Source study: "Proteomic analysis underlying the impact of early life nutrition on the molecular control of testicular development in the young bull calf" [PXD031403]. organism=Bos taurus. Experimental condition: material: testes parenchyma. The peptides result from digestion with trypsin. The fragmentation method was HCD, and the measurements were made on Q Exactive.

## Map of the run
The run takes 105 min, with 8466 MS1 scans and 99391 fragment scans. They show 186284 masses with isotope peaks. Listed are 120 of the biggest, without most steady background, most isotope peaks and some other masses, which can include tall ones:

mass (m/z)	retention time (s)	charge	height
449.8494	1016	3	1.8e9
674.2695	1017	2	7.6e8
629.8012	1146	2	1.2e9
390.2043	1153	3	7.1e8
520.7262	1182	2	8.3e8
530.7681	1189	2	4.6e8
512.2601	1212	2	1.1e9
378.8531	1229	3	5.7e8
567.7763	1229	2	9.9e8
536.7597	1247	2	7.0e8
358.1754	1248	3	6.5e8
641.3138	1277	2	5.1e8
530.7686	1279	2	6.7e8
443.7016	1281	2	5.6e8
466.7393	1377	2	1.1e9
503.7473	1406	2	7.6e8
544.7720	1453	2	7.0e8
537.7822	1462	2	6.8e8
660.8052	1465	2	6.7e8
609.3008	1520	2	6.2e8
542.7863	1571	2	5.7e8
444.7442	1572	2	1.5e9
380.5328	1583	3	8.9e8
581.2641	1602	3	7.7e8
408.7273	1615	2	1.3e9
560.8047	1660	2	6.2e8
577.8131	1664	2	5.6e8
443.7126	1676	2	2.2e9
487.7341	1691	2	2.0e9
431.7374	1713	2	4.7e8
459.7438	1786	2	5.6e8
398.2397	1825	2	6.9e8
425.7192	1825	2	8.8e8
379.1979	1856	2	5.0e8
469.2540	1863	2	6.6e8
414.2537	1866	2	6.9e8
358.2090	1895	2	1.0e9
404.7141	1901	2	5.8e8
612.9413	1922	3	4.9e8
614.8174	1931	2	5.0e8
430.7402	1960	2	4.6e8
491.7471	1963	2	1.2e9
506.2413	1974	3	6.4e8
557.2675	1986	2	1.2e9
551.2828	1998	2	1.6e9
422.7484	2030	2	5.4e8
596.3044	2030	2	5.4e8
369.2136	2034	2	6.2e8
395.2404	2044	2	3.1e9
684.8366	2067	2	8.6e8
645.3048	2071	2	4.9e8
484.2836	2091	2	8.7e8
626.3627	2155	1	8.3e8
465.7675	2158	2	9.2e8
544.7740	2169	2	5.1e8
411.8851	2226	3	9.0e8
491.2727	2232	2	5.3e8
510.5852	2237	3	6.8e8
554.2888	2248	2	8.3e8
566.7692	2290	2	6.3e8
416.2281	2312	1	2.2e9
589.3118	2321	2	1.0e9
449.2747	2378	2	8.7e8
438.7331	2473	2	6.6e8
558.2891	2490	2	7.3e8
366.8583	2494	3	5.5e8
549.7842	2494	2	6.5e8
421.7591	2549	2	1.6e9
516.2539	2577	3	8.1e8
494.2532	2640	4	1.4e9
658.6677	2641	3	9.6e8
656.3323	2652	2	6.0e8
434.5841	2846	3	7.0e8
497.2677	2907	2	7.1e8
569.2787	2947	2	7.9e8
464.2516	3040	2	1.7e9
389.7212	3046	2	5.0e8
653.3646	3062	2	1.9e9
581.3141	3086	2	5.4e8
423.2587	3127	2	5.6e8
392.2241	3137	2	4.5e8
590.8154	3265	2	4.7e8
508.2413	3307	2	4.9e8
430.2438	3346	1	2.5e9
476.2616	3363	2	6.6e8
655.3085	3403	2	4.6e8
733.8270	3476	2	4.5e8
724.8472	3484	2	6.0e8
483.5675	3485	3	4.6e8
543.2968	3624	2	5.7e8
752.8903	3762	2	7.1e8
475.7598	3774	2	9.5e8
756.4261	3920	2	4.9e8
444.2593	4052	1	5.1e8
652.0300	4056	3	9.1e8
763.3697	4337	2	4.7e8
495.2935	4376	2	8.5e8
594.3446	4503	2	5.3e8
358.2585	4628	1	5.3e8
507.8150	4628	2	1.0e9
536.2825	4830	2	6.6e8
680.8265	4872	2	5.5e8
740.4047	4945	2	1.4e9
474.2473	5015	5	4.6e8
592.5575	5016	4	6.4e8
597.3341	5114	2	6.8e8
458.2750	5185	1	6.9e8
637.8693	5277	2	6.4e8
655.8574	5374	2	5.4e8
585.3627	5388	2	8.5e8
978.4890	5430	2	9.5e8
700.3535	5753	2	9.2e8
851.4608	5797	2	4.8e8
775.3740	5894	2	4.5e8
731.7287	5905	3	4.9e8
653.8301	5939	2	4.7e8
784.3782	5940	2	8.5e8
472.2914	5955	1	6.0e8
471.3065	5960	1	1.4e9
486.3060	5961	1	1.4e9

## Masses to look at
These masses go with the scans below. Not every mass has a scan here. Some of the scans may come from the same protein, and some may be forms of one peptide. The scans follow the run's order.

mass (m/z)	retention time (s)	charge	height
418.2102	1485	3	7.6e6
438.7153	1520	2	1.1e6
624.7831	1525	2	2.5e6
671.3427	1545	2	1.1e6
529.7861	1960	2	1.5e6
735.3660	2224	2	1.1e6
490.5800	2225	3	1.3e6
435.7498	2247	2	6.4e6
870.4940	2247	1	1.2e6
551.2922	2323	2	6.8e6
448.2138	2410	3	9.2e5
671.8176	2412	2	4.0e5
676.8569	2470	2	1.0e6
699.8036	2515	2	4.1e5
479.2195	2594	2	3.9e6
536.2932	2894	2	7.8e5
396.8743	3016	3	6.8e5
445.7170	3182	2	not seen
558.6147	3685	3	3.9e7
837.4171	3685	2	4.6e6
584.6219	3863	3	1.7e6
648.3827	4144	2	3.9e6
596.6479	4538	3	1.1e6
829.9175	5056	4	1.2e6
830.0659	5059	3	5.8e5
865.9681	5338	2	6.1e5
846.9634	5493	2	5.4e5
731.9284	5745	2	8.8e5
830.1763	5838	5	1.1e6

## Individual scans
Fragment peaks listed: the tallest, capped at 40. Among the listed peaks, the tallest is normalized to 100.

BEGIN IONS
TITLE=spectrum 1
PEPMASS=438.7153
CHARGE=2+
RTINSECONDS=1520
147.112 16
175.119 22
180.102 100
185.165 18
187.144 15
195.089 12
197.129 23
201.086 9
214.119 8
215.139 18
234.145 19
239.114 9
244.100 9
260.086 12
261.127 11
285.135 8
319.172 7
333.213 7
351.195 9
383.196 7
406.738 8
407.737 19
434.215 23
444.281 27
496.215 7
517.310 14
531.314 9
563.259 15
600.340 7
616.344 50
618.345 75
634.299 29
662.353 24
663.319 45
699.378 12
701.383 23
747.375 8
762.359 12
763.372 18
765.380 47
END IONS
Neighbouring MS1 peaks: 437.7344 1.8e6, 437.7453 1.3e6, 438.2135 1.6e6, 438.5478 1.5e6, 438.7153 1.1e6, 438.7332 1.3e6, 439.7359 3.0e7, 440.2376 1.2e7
Peptide matches:
- ELAEMQR (90%)
Fragment ions:
175.119,y1+
215.139,a2+
434.215,y3+
563.259,y4+
634.299,y5+
747.375,y6+

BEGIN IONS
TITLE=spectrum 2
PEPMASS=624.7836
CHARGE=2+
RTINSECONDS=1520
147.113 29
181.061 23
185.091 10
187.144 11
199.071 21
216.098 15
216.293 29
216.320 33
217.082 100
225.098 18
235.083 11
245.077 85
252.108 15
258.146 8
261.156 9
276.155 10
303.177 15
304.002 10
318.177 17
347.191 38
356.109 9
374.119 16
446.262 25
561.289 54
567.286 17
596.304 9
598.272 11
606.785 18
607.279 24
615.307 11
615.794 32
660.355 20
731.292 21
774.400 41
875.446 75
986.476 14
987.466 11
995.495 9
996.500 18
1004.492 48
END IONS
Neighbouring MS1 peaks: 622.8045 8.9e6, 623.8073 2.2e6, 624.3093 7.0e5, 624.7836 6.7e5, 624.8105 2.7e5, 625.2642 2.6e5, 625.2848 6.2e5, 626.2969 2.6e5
Peptide matches:
- DEETNVDVAEK (99%)
Fragment ions:
147.113,y1+
216.098,TN internal
217.082,a2+
245.077,b2+
258.146,y2-H2O+
276.155,y2+
347.191,y3+
356.109,b3-H2O+
374.119,b3+
446.262,y4+
561.289,y5+
660.355,y6+
774.400,y7+
875.446,y8+
986.476,y9-H2O+
987.466,y9-NH3+
1004.492,y9+

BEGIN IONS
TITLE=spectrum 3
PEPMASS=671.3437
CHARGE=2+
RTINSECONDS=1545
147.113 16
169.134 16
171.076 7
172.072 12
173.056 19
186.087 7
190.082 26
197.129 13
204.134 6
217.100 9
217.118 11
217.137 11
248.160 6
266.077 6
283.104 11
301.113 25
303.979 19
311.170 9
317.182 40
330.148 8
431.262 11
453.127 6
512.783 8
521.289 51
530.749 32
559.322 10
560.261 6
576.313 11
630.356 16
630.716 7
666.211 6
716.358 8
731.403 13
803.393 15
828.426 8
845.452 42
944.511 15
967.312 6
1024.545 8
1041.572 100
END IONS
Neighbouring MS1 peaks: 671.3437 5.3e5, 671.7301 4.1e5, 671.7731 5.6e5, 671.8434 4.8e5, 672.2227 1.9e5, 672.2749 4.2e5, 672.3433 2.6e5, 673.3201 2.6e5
Peptide matches:
- DGQPVNTAQGNLK (99%)
Fragment ions:
147.113,y1+
169.134,PV-CO internal
172.072,GN internal
173.056,b2+
186.087,GQ internal
197.129,PV internal
283.104,b3-H2O+
301.113,b3+
311.170,PVN internal
431.262,y4+
521.289,y10++
559.322,y5+
576.313,y11-H2O++
630.356,y6+
731.403,y7+
828.426,y8-NH3+
845.452,y8+
944.511,y9+
1024.545,y10-NH3+
1041.572,y10+

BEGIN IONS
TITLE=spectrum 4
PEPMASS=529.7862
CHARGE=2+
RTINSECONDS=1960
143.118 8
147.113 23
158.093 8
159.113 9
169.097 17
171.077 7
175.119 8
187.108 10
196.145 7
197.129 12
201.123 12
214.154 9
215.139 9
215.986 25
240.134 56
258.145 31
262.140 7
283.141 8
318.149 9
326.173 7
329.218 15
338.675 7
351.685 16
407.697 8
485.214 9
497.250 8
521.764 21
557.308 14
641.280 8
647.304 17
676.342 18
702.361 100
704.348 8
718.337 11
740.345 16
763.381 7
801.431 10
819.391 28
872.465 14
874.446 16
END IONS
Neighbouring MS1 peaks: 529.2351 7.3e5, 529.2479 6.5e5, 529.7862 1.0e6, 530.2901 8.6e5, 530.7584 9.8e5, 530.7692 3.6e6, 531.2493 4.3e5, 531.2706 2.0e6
Peptide matches:
- VSAVPANMAAK (90%)
Fragment ions:
147.113,y1+
159.113,a2+
169.097,b2-H2O+
187.108,b2+
197.129,VP internal
201.123,y2-NH3+
240.134,b3-H2O+
258.145,b3+
283.141,PAN internal
351.685,y7++
485.214,PANMA internal
702.361,y7+
801.431,y8+
872.465,y9+

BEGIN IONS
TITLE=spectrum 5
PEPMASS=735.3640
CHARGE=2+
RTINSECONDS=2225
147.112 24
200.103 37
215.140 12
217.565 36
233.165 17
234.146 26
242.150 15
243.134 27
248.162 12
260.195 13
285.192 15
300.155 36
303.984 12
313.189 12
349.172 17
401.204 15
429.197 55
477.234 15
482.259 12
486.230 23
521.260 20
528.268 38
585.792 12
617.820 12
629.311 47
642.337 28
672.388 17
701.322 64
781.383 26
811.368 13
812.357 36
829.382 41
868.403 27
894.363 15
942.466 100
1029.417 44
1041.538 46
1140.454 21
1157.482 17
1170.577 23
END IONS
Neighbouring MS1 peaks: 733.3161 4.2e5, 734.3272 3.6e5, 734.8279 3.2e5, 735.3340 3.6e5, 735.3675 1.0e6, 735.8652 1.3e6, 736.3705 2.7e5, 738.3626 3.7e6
Peptide matches:
- ADLEVLQSQHDSK (99%)
Fragment ions:
147.112,y1+
215.140,LE-CO internal
234.146,y2+
242.150,LQ internal
243.134,LE internal
300.155,b3+
349.172,y3+
401.204,a4+
429.197,b4+
486.230,y4+
528.268,b5+
585.792,y10++
642.337,y11++
701.322,y6+
811.368,y7-H2O+
812.357,y7-NH3+
829.382,y7+
942.466,y8+
1041.538,y9+
1170.577,y10+

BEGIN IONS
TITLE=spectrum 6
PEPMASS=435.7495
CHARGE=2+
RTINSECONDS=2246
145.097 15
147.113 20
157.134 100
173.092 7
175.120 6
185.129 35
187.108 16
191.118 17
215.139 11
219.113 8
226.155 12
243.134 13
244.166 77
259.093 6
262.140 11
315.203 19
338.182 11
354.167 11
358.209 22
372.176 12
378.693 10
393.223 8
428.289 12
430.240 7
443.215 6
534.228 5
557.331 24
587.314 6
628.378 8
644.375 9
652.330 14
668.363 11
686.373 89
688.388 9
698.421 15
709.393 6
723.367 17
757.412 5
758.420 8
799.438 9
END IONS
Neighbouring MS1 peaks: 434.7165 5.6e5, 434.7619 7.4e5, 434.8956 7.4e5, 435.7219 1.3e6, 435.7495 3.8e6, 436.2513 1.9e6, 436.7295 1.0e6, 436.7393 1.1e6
Peptide matches:
- ALEELAPK (99%)
Fragment ions:
147.113,y1+
157.134,a2+
185.129,b2+
215.139,LE-CO internal
226.155,y2-H2O+
243.134,LE internal
244.166,y2+
259.093,EE internal
315.203,y3+
354.167,LEE-H2O internal
372.176,LEE internal
428.289,y4+
443.215,b4+
557.331,y5+
668.363,y6-H2O+
686.373,y6+

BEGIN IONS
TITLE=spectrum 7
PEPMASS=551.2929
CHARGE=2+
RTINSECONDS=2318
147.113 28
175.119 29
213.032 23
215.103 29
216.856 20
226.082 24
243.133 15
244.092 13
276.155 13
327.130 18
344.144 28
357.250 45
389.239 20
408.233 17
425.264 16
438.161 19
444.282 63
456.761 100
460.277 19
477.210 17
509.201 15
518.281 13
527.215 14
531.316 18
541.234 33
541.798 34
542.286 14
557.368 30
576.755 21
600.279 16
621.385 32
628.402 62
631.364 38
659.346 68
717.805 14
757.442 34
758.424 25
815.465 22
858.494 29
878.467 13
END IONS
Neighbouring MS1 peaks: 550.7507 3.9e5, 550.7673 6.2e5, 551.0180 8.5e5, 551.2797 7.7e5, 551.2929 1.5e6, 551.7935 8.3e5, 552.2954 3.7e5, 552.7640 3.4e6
Peptide matches:
- ENTEAISPLK (99%)
Fragment ions:
147.113,y1+
226.082,b2-H2O+
244.092,b2+
327.130,b3-H2O+
357.250,y3+
444.282,y4+
527.215,b5-H2O+
542.286,prec-H2O++
557.368,y5+
628.402,y6+
757.442,y7+
858.494,y8+

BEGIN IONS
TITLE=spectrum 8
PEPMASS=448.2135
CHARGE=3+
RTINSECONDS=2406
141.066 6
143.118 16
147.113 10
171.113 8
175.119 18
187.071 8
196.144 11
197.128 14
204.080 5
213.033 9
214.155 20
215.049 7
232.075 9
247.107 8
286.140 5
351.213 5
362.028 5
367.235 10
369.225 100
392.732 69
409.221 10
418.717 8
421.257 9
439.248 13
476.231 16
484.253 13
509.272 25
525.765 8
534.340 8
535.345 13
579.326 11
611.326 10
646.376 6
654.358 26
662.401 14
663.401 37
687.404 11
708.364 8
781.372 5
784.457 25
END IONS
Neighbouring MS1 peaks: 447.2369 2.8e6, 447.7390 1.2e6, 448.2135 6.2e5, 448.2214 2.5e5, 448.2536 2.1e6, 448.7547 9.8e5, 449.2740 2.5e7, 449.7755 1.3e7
Peptide matches:
- EYVDFEREAGK (90%)
Fragment ions:
147.113,y1+
418.717,y7++
476.231,y8++
525.765,y9++

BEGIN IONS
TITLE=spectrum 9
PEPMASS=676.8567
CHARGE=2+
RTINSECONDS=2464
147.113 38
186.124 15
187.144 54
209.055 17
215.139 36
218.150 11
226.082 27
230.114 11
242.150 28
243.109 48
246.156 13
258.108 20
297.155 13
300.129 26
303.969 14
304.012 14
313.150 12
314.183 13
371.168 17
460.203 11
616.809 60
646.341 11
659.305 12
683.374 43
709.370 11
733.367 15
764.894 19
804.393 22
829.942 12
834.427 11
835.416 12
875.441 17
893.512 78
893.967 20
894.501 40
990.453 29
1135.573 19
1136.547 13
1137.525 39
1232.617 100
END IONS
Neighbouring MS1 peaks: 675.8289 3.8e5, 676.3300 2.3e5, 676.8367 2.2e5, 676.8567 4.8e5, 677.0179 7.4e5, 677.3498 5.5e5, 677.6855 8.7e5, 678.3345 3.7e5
Peptide matches:
- TTQEPLPQDPVK (90%)
Fragment ions:
147.113,y1+
313.150,b3-H2O+
460.203,b4+
683.374,y6+
893.512,y8+
Another precursor seems to contribute: NQGAIQGKPPYAASAEEVAK (3+, m/z 677.02): y2+ 218.150, b2+ 243.109, b3+ 300.129, b4+ 371.168, y6+ 646.341, y7+ 733.367, y9+ 875.441, y12+ 1232.617

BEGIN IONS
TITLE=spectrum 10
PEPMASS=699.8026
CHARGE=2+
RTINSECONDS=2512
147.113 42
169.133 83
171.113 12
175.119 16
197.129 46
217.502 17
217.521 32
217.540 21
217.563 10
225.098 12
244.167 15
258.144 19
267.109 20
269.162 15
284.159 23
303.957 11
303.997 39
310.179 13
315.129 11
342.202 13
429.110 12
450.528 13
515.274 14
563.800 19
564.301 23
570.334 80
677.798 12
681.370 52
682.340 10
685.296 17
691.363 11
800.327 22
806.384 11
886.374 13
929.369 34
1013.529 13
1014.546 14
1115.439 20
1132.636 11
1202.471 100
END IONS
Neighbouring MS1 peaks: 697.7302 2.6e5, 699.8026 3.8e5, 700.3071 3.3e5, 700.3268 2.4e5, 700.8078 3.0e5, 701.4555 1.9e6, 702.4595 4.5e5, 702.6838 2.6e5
Peptide matches:
- PVSWEDQC(cam)SYK (99%)
Fragment ions:
147.113,y1+
169.133,a2+
197.129,b2+
284.159,b3+
310.179,y2+
685.296,y5+
800.327,y6+
929.369,y7+
1115.439,y8+
1202.471,y9+

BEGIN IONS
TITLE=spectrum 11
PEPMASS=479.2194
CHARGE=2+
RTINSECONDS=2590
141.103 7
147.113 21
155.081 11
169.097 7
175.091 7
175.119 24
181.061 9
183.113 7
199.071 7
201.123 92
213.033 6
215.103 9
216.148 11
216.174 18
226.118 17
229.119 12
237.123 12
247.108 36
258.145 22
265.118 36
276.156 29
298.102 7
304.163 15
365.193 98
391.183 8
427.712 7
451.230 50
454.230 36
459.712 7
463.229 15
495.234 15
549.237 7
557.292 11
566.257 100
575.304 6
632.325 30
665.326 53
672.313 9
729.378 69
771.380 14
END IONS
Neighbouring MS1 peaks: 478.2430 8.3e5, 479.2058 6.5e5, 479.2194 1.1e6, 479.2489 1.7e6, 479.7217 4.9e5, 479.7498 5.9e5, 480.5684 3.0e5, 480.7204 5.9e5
Peptide matches:
- EYVDFER (99%)
Fragment ions:
175.119,y1+
265.118,a2+
304.163,y2+
451.230,y3+
566.257,y4+
665.326,y5+

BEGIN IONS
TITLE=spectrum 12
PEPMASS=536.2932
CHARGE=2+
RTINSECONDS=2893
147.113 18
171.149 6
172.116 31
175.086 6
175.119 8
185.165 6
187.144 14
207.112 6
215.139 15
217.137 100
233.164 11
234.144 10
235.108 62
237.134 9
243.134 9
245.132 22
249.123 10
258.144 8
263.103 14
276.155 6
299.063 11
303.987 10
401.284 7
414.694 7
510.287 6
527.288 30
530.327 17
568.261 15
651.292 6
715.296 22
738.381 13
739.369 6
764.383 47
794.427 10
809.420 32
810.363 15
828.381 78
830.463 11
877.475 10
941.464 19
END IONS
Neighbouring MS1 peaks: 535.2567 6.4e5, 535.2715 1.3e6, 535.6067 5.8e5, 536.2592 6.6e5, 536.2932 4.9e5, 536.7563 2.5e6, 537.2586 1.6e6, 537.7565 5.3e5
Peptide matches:
- QGENIEIIR (90%)
Fragment ions:
175.119,y1+
401.284,y3+
527.288,prec-H2O++
530.327,y4+
Another precursor seems to contribute: MILM(ox)YEEK (2+, m/z 536.76): y1+ 147.113, b2+ 245.132, y2+ 276.155, y4+ 568.261, y5+ 715.296, y6+ 828.381, y7+ 941.464

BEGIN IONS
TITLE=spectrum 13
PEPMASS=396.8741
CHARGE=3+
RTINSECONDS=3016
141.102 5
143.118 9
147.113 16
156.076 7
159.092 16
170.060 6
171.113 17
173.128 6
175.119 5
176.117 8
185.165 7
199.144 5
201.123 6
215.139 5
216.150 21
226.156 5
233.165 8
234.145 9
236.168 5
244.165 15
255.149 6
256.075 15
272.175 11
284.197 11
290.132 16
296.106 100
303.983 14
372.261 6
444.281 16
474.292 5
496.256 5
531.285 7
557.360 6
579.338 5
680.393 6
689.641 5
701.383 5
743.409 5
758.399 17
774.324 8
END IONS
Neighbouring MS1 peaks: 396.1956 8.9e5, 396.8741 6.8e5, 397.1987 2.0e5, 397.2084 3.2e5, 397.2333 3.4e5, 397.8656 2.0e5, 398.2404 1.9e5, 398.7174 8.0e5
Peptide matches:
- MWLGDDVKPK (99%)
Fragment ions:
147.113,y1+
159.092,immonium W
226.156,y2-H2O+
236.168,y4++
244.165,y2+
290.132,a2+
372.261,y3+
701.383,y6+
758.399,y7+

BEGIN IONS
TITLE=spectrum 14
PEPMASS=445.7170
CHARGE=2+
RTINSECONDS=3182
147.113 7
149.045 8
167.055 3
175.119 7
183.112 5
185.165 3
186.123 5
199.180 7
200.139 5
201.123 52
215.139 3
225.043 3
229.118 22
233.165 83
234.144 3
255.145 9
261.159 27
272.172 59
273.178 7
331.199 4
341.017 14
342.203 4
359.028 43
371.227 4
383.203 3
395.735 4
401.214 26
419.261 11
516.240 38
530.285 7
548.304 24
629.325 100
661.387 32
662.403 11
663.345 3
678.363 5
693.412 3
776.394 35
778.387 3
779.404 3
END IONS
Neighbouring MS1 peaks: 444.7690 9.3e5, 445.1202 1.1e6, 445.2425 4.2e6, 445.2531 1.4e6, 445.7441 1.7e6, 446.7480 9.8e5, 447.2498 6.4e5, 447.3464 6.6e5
Peptide matches: no confident match

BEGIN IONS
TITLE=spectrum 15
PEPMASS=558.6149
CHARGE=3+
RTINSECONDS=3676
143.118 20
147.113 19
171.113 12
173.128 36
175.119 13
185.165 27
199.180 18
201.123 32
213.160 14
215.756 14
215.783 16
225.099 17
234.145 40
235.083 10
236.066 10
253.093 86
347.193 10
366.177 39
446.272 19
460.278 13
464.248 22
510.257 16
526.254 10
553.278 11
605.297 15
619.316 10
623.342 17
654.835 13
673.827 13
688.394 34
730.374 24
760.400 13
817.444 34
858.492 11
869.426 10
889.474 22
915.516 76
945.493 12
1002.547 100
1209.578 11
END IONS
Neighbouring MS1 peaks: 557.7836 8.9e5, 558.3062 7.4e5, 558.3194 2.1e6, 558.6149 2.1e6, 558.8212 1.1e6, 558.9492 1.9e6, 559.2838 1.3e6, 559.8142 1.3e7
Peptide matches:
- DHLVTAYNHLFESK (99%)
Fragment ions:
147.113,y1+
225.099,a2+
234.145,y2+
235.083,b2-H2O+
253.093,b2+
366.177,b3+
510.257,y4+
526.254,b9++
605.297,y10++
619.316,b6-H2O+
623.342,y5+
654.835,y11++
760.400,y6+
1209.578,y10+
Another precursor seems to contribute: ISGGLEVLAEK (2+, m/z 558.32): b2+ 201.123, y3+ 347.193, y4+ 460.278, y8+ 858.492, y9+ 915.516, y10+ 1002.547

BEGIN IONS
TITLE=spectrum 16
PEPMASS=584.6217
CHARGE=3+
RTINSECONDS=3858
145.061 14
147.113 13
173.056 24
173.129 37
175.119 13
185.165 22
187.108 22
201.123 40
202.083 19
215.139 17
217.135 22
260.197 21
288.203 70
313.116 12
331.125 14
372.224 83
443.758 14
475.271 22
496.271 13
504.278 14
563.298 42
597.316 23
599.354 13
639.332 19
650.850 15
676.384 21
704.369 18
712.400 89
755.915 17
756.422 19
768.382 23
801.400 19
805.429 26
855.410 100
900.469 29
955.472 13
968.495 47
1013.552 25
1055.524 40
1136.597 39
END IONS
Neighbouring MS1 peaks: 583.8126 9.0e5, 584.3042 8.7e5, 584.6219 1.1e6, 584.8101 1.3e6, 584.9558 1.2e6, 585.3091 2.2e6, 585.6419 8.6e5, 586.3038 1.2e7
Peptide matches:
- DGDGTITTK(cm)ELGTVMR (75%)
- anything else (25%)
Fragment ions:
145.061,a2+
173.056,b2+
175.119,y1+
496.271,y8++
563.298,y5+
597.316,y10++
676.384,y6+
805.429,y7+

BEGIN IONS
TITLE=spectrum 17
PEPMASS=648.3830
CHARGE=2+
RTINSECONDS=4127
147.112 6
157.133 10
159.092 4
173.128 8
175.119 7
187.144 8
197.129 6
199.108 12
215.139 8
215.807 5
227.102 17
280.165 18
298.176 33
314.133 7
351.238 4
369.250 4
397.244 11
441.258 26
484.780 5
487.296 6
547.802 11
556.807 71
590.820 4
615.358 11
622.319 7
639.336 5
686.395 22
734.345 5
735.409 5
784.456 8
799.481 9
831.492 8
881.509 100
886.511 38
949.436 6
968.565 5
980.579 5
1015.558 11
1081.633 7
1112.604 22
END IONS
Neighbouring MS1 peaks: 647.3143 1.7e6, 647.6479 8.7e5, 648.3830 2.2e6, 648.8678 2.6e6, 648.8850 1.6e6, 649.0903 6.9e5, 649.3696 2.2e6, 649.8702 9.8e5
Peptide matches:
- LTTVPPNIAELK (90%)
Fragment ions:
147.112,y1+
187.144,a2+
197.129,b2-H2O+
215.139,b2+
298.176,b3-H2O+
397.244,b4-H2O+
441.258,y8++
622.319,PPNIAE internal
784.456,y7+
881.509,y8+
980.579,y9+
1081.633,y10+
Another precursor seems to contribute: ALPESLAQQALR (2+, m/z 648.87): y1+ 175.119, y4+ 487.296, y5+ 615.358, y6+ 686.395, y7+ 799.481, y8+ 886.511, y9+ 1015.558, y10+ 1112.604

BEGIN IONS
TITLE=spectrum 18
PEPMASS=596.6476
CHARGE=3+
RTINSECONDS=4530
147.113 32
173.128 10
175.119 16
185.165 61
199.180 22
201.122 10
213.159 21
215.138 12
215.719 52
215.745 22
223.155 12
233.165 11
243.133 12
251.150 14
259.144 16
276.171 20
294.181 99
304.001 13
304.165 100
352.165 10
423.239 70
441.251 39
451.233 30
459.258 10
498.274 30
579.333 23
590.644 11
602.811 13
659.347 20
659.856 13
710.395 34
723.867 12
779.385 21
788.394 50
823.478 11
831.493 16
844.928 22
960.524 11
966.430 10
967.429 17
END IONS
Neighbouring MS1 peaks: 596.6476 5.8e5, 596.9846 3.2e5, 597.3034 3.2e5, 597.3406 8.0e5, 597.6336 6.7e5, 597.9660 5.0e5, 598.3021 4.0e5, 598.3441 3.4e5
Peptide matches:
- VLEEIDEHIGELVHR (99%)
Fragment ions:
175.119,y1+
185.165,a2+
213.159,b2+
590.644,prec-H2O+++
602.811,y10++
659.347,y11++
710.395,y6+
723.867,y12++
779.385,y13-H2O++
788.394,y13++
823.478,y7+
844.928,y14++
960.524,y8+

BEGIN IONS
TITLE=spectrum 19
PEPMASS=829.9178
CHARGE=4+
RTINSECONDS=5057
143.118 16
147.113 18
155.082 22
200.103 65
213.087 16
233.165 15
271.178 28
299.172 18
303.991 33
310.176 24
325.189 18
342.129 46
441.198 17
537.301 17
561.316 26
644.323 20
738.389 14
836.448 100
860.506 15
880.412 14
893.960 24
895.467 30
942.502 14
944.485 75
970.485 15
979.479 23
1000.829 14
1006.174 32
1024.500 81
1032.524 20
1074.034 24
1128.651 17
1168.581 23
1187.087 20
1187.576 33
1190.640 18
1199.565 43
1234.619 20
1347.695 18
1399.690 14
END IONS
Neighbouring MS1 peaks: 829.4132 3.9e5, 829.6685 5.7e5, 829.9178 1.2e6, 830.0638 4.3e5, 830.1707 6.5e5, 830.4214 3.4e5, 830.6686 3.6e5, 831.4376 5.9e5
Peptide matches:
- GAAVGETLKDPEVC(cam)TDPVQLTTHAMGVNIYK at M+2 (99%)
Fragment ions:
147.113,y1+
200.103,b3+
213.087,DP internal
271.178,a4+
299.172,b4+
310.176,y2+
325.189,PVQ internal
342.129,DPE internal
441.198,DPEV internal
537.301,y4+
738.389,y13++
836.448,y15++
893.960,y16++
895.467,y8+
942.502,b10+
944.485,y17++
1006.174,y27+++
1024.500,y18++
1032.524,y9+
1074.034,y19++
1168.581,b12+
1187.087,y21++
1234.619,y11+
1347.695,y12+

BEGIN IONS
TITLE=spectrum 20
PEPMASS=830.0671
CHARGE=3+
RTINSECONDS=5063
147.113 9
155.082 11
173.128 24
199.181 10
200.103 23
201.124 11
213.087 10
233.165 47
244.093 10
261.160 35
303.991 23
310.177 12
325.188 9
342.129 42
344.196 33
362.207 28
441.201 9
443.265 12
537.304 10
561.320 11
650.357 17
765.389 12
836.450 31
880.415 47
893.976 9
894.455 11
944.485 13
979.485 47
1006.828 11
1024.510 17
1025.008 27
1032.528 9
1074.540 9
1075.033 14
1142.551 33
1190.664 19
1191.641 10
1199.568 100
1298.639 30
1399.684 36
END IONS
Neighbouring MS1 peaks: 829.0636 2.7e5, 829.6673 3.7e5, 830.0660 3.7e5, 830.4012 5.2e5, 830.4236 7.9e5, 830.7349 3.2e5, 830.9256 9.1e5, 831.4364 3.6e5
Peptide matches:
- DPEVC(cam)TDPVQLTTHAMGVNIYK (90%)
Fragment ions:
147.113,y1+
213.087,b2+
310.177,y2+
342.129,b3+
441.201,b4+
537.304,y4+
836.450,y15++
893.976,y16++
944.485,y17++
1024.510,y18++
1025.008,y18++ iso1
1032.528,y9+

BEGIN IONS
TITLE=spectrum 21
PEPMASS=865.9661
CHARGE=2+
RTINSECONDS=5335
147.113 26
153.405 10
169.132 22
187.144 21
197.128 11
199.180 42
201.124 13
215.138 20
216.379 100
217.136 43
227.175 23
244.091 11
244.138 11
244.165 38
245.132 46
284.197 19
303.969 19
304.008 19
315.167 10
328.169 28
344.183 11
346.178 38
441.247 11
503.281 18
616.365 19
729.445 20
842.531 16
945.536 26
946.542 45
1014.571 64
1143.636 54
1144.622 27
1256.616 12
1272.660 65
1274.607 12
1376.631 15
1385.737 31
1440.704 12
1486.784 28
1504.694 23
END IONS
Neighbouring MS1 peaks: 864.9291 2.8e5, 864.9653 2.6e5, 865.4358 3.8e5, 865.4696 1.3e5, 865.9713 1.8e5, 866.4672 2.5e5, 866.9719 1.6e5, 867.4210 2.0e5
Peptide matches:
- IMTLEEGDIILTGTPK (99%)
Fragment ions:
147.113,y1+
187.144,TL-CO internal
197.128,TL-H2O internal
199.180,II-CO internal
215.138,TL internal
217.136,a2+
227.175,II internal
244.165,y2+
245.132,b2+
328.169,b3-H2O+
344.183,TLE internal
346.178,b3+
441.247,b4-H2O+
503.281,y5+
616.365,y6+
729.445,y7+
842.531,y8+
1014.571,y10+
1143.636,y11+
1272.660,y12+
1385.737,y13+
1486.784,y14+

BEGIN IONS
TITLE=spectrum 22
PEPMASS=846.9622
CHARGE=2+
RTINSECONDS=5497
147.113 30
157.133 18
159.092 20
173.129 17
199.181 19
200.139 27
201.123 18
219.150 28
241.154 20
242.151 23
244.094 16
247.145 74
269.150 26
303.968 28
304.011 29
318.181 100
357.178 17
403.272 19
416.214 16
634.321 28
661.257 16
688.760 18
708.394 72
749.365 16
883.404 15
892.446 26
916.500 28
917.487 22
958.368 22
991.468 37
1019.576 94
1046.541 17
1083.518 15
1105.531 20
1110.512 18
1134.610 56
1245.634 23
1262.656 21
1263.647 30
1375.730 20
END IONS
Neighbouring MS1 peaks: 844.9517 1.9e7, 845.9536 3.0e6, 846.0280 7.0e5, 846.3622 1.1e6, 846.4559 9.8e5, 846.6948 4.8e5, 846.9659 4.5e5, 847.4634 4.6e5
Peptide matches:
- VFAIQDPTLPLTSYK (95%)
Fragment ions:
147.113,y1+
219.150,a2+
242.151,IQ internal
244.094,QD internal
247.145,b2+
318.181,b3+
357.178,IQD internal
708.394,y6+
1019.576,y9+
1134.610,y10+
1245.634,y11-NH3+
1262.656,y11+
1375.730,y12+

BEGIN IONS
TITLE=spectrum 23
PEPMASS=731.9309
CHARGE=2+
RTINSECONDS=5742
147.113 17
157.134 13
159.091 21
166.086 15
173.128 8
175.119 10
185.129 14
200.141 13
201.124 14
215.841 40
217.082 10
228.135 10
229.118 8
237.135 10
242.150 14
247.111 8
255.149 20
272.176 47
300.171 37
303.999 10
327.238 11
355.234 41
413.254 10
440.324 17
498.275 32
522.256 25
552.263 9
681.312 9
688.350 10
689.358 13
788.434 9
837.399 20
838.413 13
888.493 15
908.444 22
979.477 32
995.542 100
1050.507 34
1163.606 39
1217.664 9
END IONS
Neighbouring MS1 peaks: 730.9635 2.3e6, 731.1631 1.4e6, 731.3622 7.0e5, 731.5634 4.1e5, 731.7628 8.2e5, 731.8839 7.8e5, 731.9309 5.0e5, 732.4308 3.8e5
Peptide matches:
- AILGLPPLPEDSIK (90%)
Fragment ions:
147.113,y1+
157.134,a2+
185.129,b2+
327.238,a4+
355.234,b4+
498.275,y9++
688.350,y6+
995.542,y9+
Another precursor seems to contribute: WLLAAAGVEFEEK (2+, m/z 731.88): b2+ 300.171, b3+ 413.254, y4+ 552.263, y5+ 681.312, y7+ 837.399, y9+ 979.477, y10+ 1050.507

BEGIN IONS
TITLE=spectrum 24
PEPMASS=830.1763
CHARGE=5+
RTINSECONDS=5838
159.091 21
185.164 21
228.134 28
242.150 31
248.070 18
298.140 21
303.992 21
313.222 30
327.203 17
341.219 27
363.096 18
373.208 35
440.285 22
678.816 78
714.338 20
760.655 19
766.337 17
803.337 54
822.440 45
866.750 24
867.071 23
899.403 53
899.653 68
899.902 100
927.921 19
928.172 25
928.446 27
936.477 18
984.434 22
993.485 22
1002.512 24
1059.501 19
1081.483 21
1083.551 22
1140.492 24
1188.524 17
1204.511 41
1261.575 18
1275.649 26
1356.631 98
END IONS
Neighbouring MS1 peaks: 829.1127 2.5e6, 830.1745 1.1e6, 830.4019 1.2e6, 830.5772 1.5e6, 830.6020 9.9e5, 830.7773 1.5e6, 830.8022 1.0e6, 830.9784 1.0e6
Peptide matches:
- C(cam)SDYDSDGSHDLIGTFHTSLAQLQAAPAEFEC(cam)IHPEK (90%)
Fragment ions:
248.070,b2+
298.140,PAE internal
363.096,b3+
373.208,y3+
678.816,y11++
714.338,y12++
760.655,b21+++
803.337,b22+++
1059.501,y8+
1140.492,b21++
1188.524,y9+
1204.511,b22++
1356.631,y11+

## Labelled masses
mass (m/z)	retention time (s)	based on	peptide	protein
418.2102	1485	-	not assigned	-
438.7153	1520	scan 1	ELAEMQR	CGNL1
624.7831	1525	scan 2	DEETNVDVAEK	SLC16A1
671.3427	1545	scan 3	DGQPVNTAQGNLK	HMCN1
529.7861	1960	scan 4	VSAVPANMAAK	ZFR
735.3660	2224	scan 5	ADLEVLQSQHDSK	CGNL1
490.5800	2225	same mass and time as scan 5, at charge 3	ADLEVLQSQHDSK	CGNL1
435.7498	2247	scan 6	ALEELAPK	TPPP3
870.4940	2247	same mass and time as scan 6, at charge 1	ALEELAPK	TPPP3
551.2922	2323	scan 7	ENTEAISPLK	ACTL6A
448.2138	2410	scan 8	EYVDFEREAGK	CBFB
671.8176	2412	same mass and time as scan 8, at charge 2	EYVDFEREAGK	CBFB
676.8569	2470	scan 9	TTQEPLPQDPVK	APP
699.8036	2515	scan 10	PVSWEDQC(cam)SYK	CRBN
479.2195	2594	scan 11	EYVDFER	CBFB
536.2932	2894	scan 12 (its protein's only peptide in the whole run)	QGENIEIIR	FYB1 (rests on one peptide)
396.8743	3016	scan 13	MWLGDDVKPK	GNE
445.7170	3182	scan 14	not assigned	-
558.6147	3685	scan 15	DHLVTAYNHLFESK	FKBP3
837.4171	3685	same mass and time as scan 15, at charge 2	DHLVTAYNHLFESK	FKBP3
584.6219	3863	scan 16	DGDGTITTK(cm)ELGTVMR (uncertain)	CALM, if the peptide is right
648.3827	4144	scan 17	LTTVPPNIAELK	RSU1
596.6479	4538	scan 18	VLEEIDEHIGELVHR	ENPP4
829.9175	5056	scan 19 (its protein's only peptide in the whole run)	GAAVGETLKDPEVC(cam)TDPVQLTTHAMGVNIYK at M+2	MRPL54 (rests on one peptide)
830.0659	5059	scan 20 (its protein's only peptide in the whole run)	DPEVC(cam)TDPVQLTTHAMGVNIYK	MRPL54 (rests on one peptide)
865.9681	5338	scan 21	IMTLEEGDIILTGTPK	FAHD1
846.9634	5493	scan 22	VFAIQDPTLPLTSYK	PIK3R4
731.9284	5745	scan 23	AILGLPPLPEDSIK	STRIP1
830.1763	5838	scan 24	C(cam)SDYDSDGSHDLIGTFHTSLAQLQAAPAEFEC(cam)IHPEK	CPNE1

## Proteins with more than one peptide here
- Scans 1 and 5: 2 peptides of Cingulin like 1 (CGNL1, G5E5V6). These scans cover residues 640-652 and 976-982 of its 1293 residues.
- Scans 8 and 11: 2 peptides of Core-binding factor subunit beta (CBFB, E1B9S8). These scans cover residues 84-94 of its 187 residues.
- Scans 19 and 20: 2 peptides of Large ribosomal subunit protein mL54 (MRPL54, F1N148). These scans cover residues 49-79 of its 138 residues.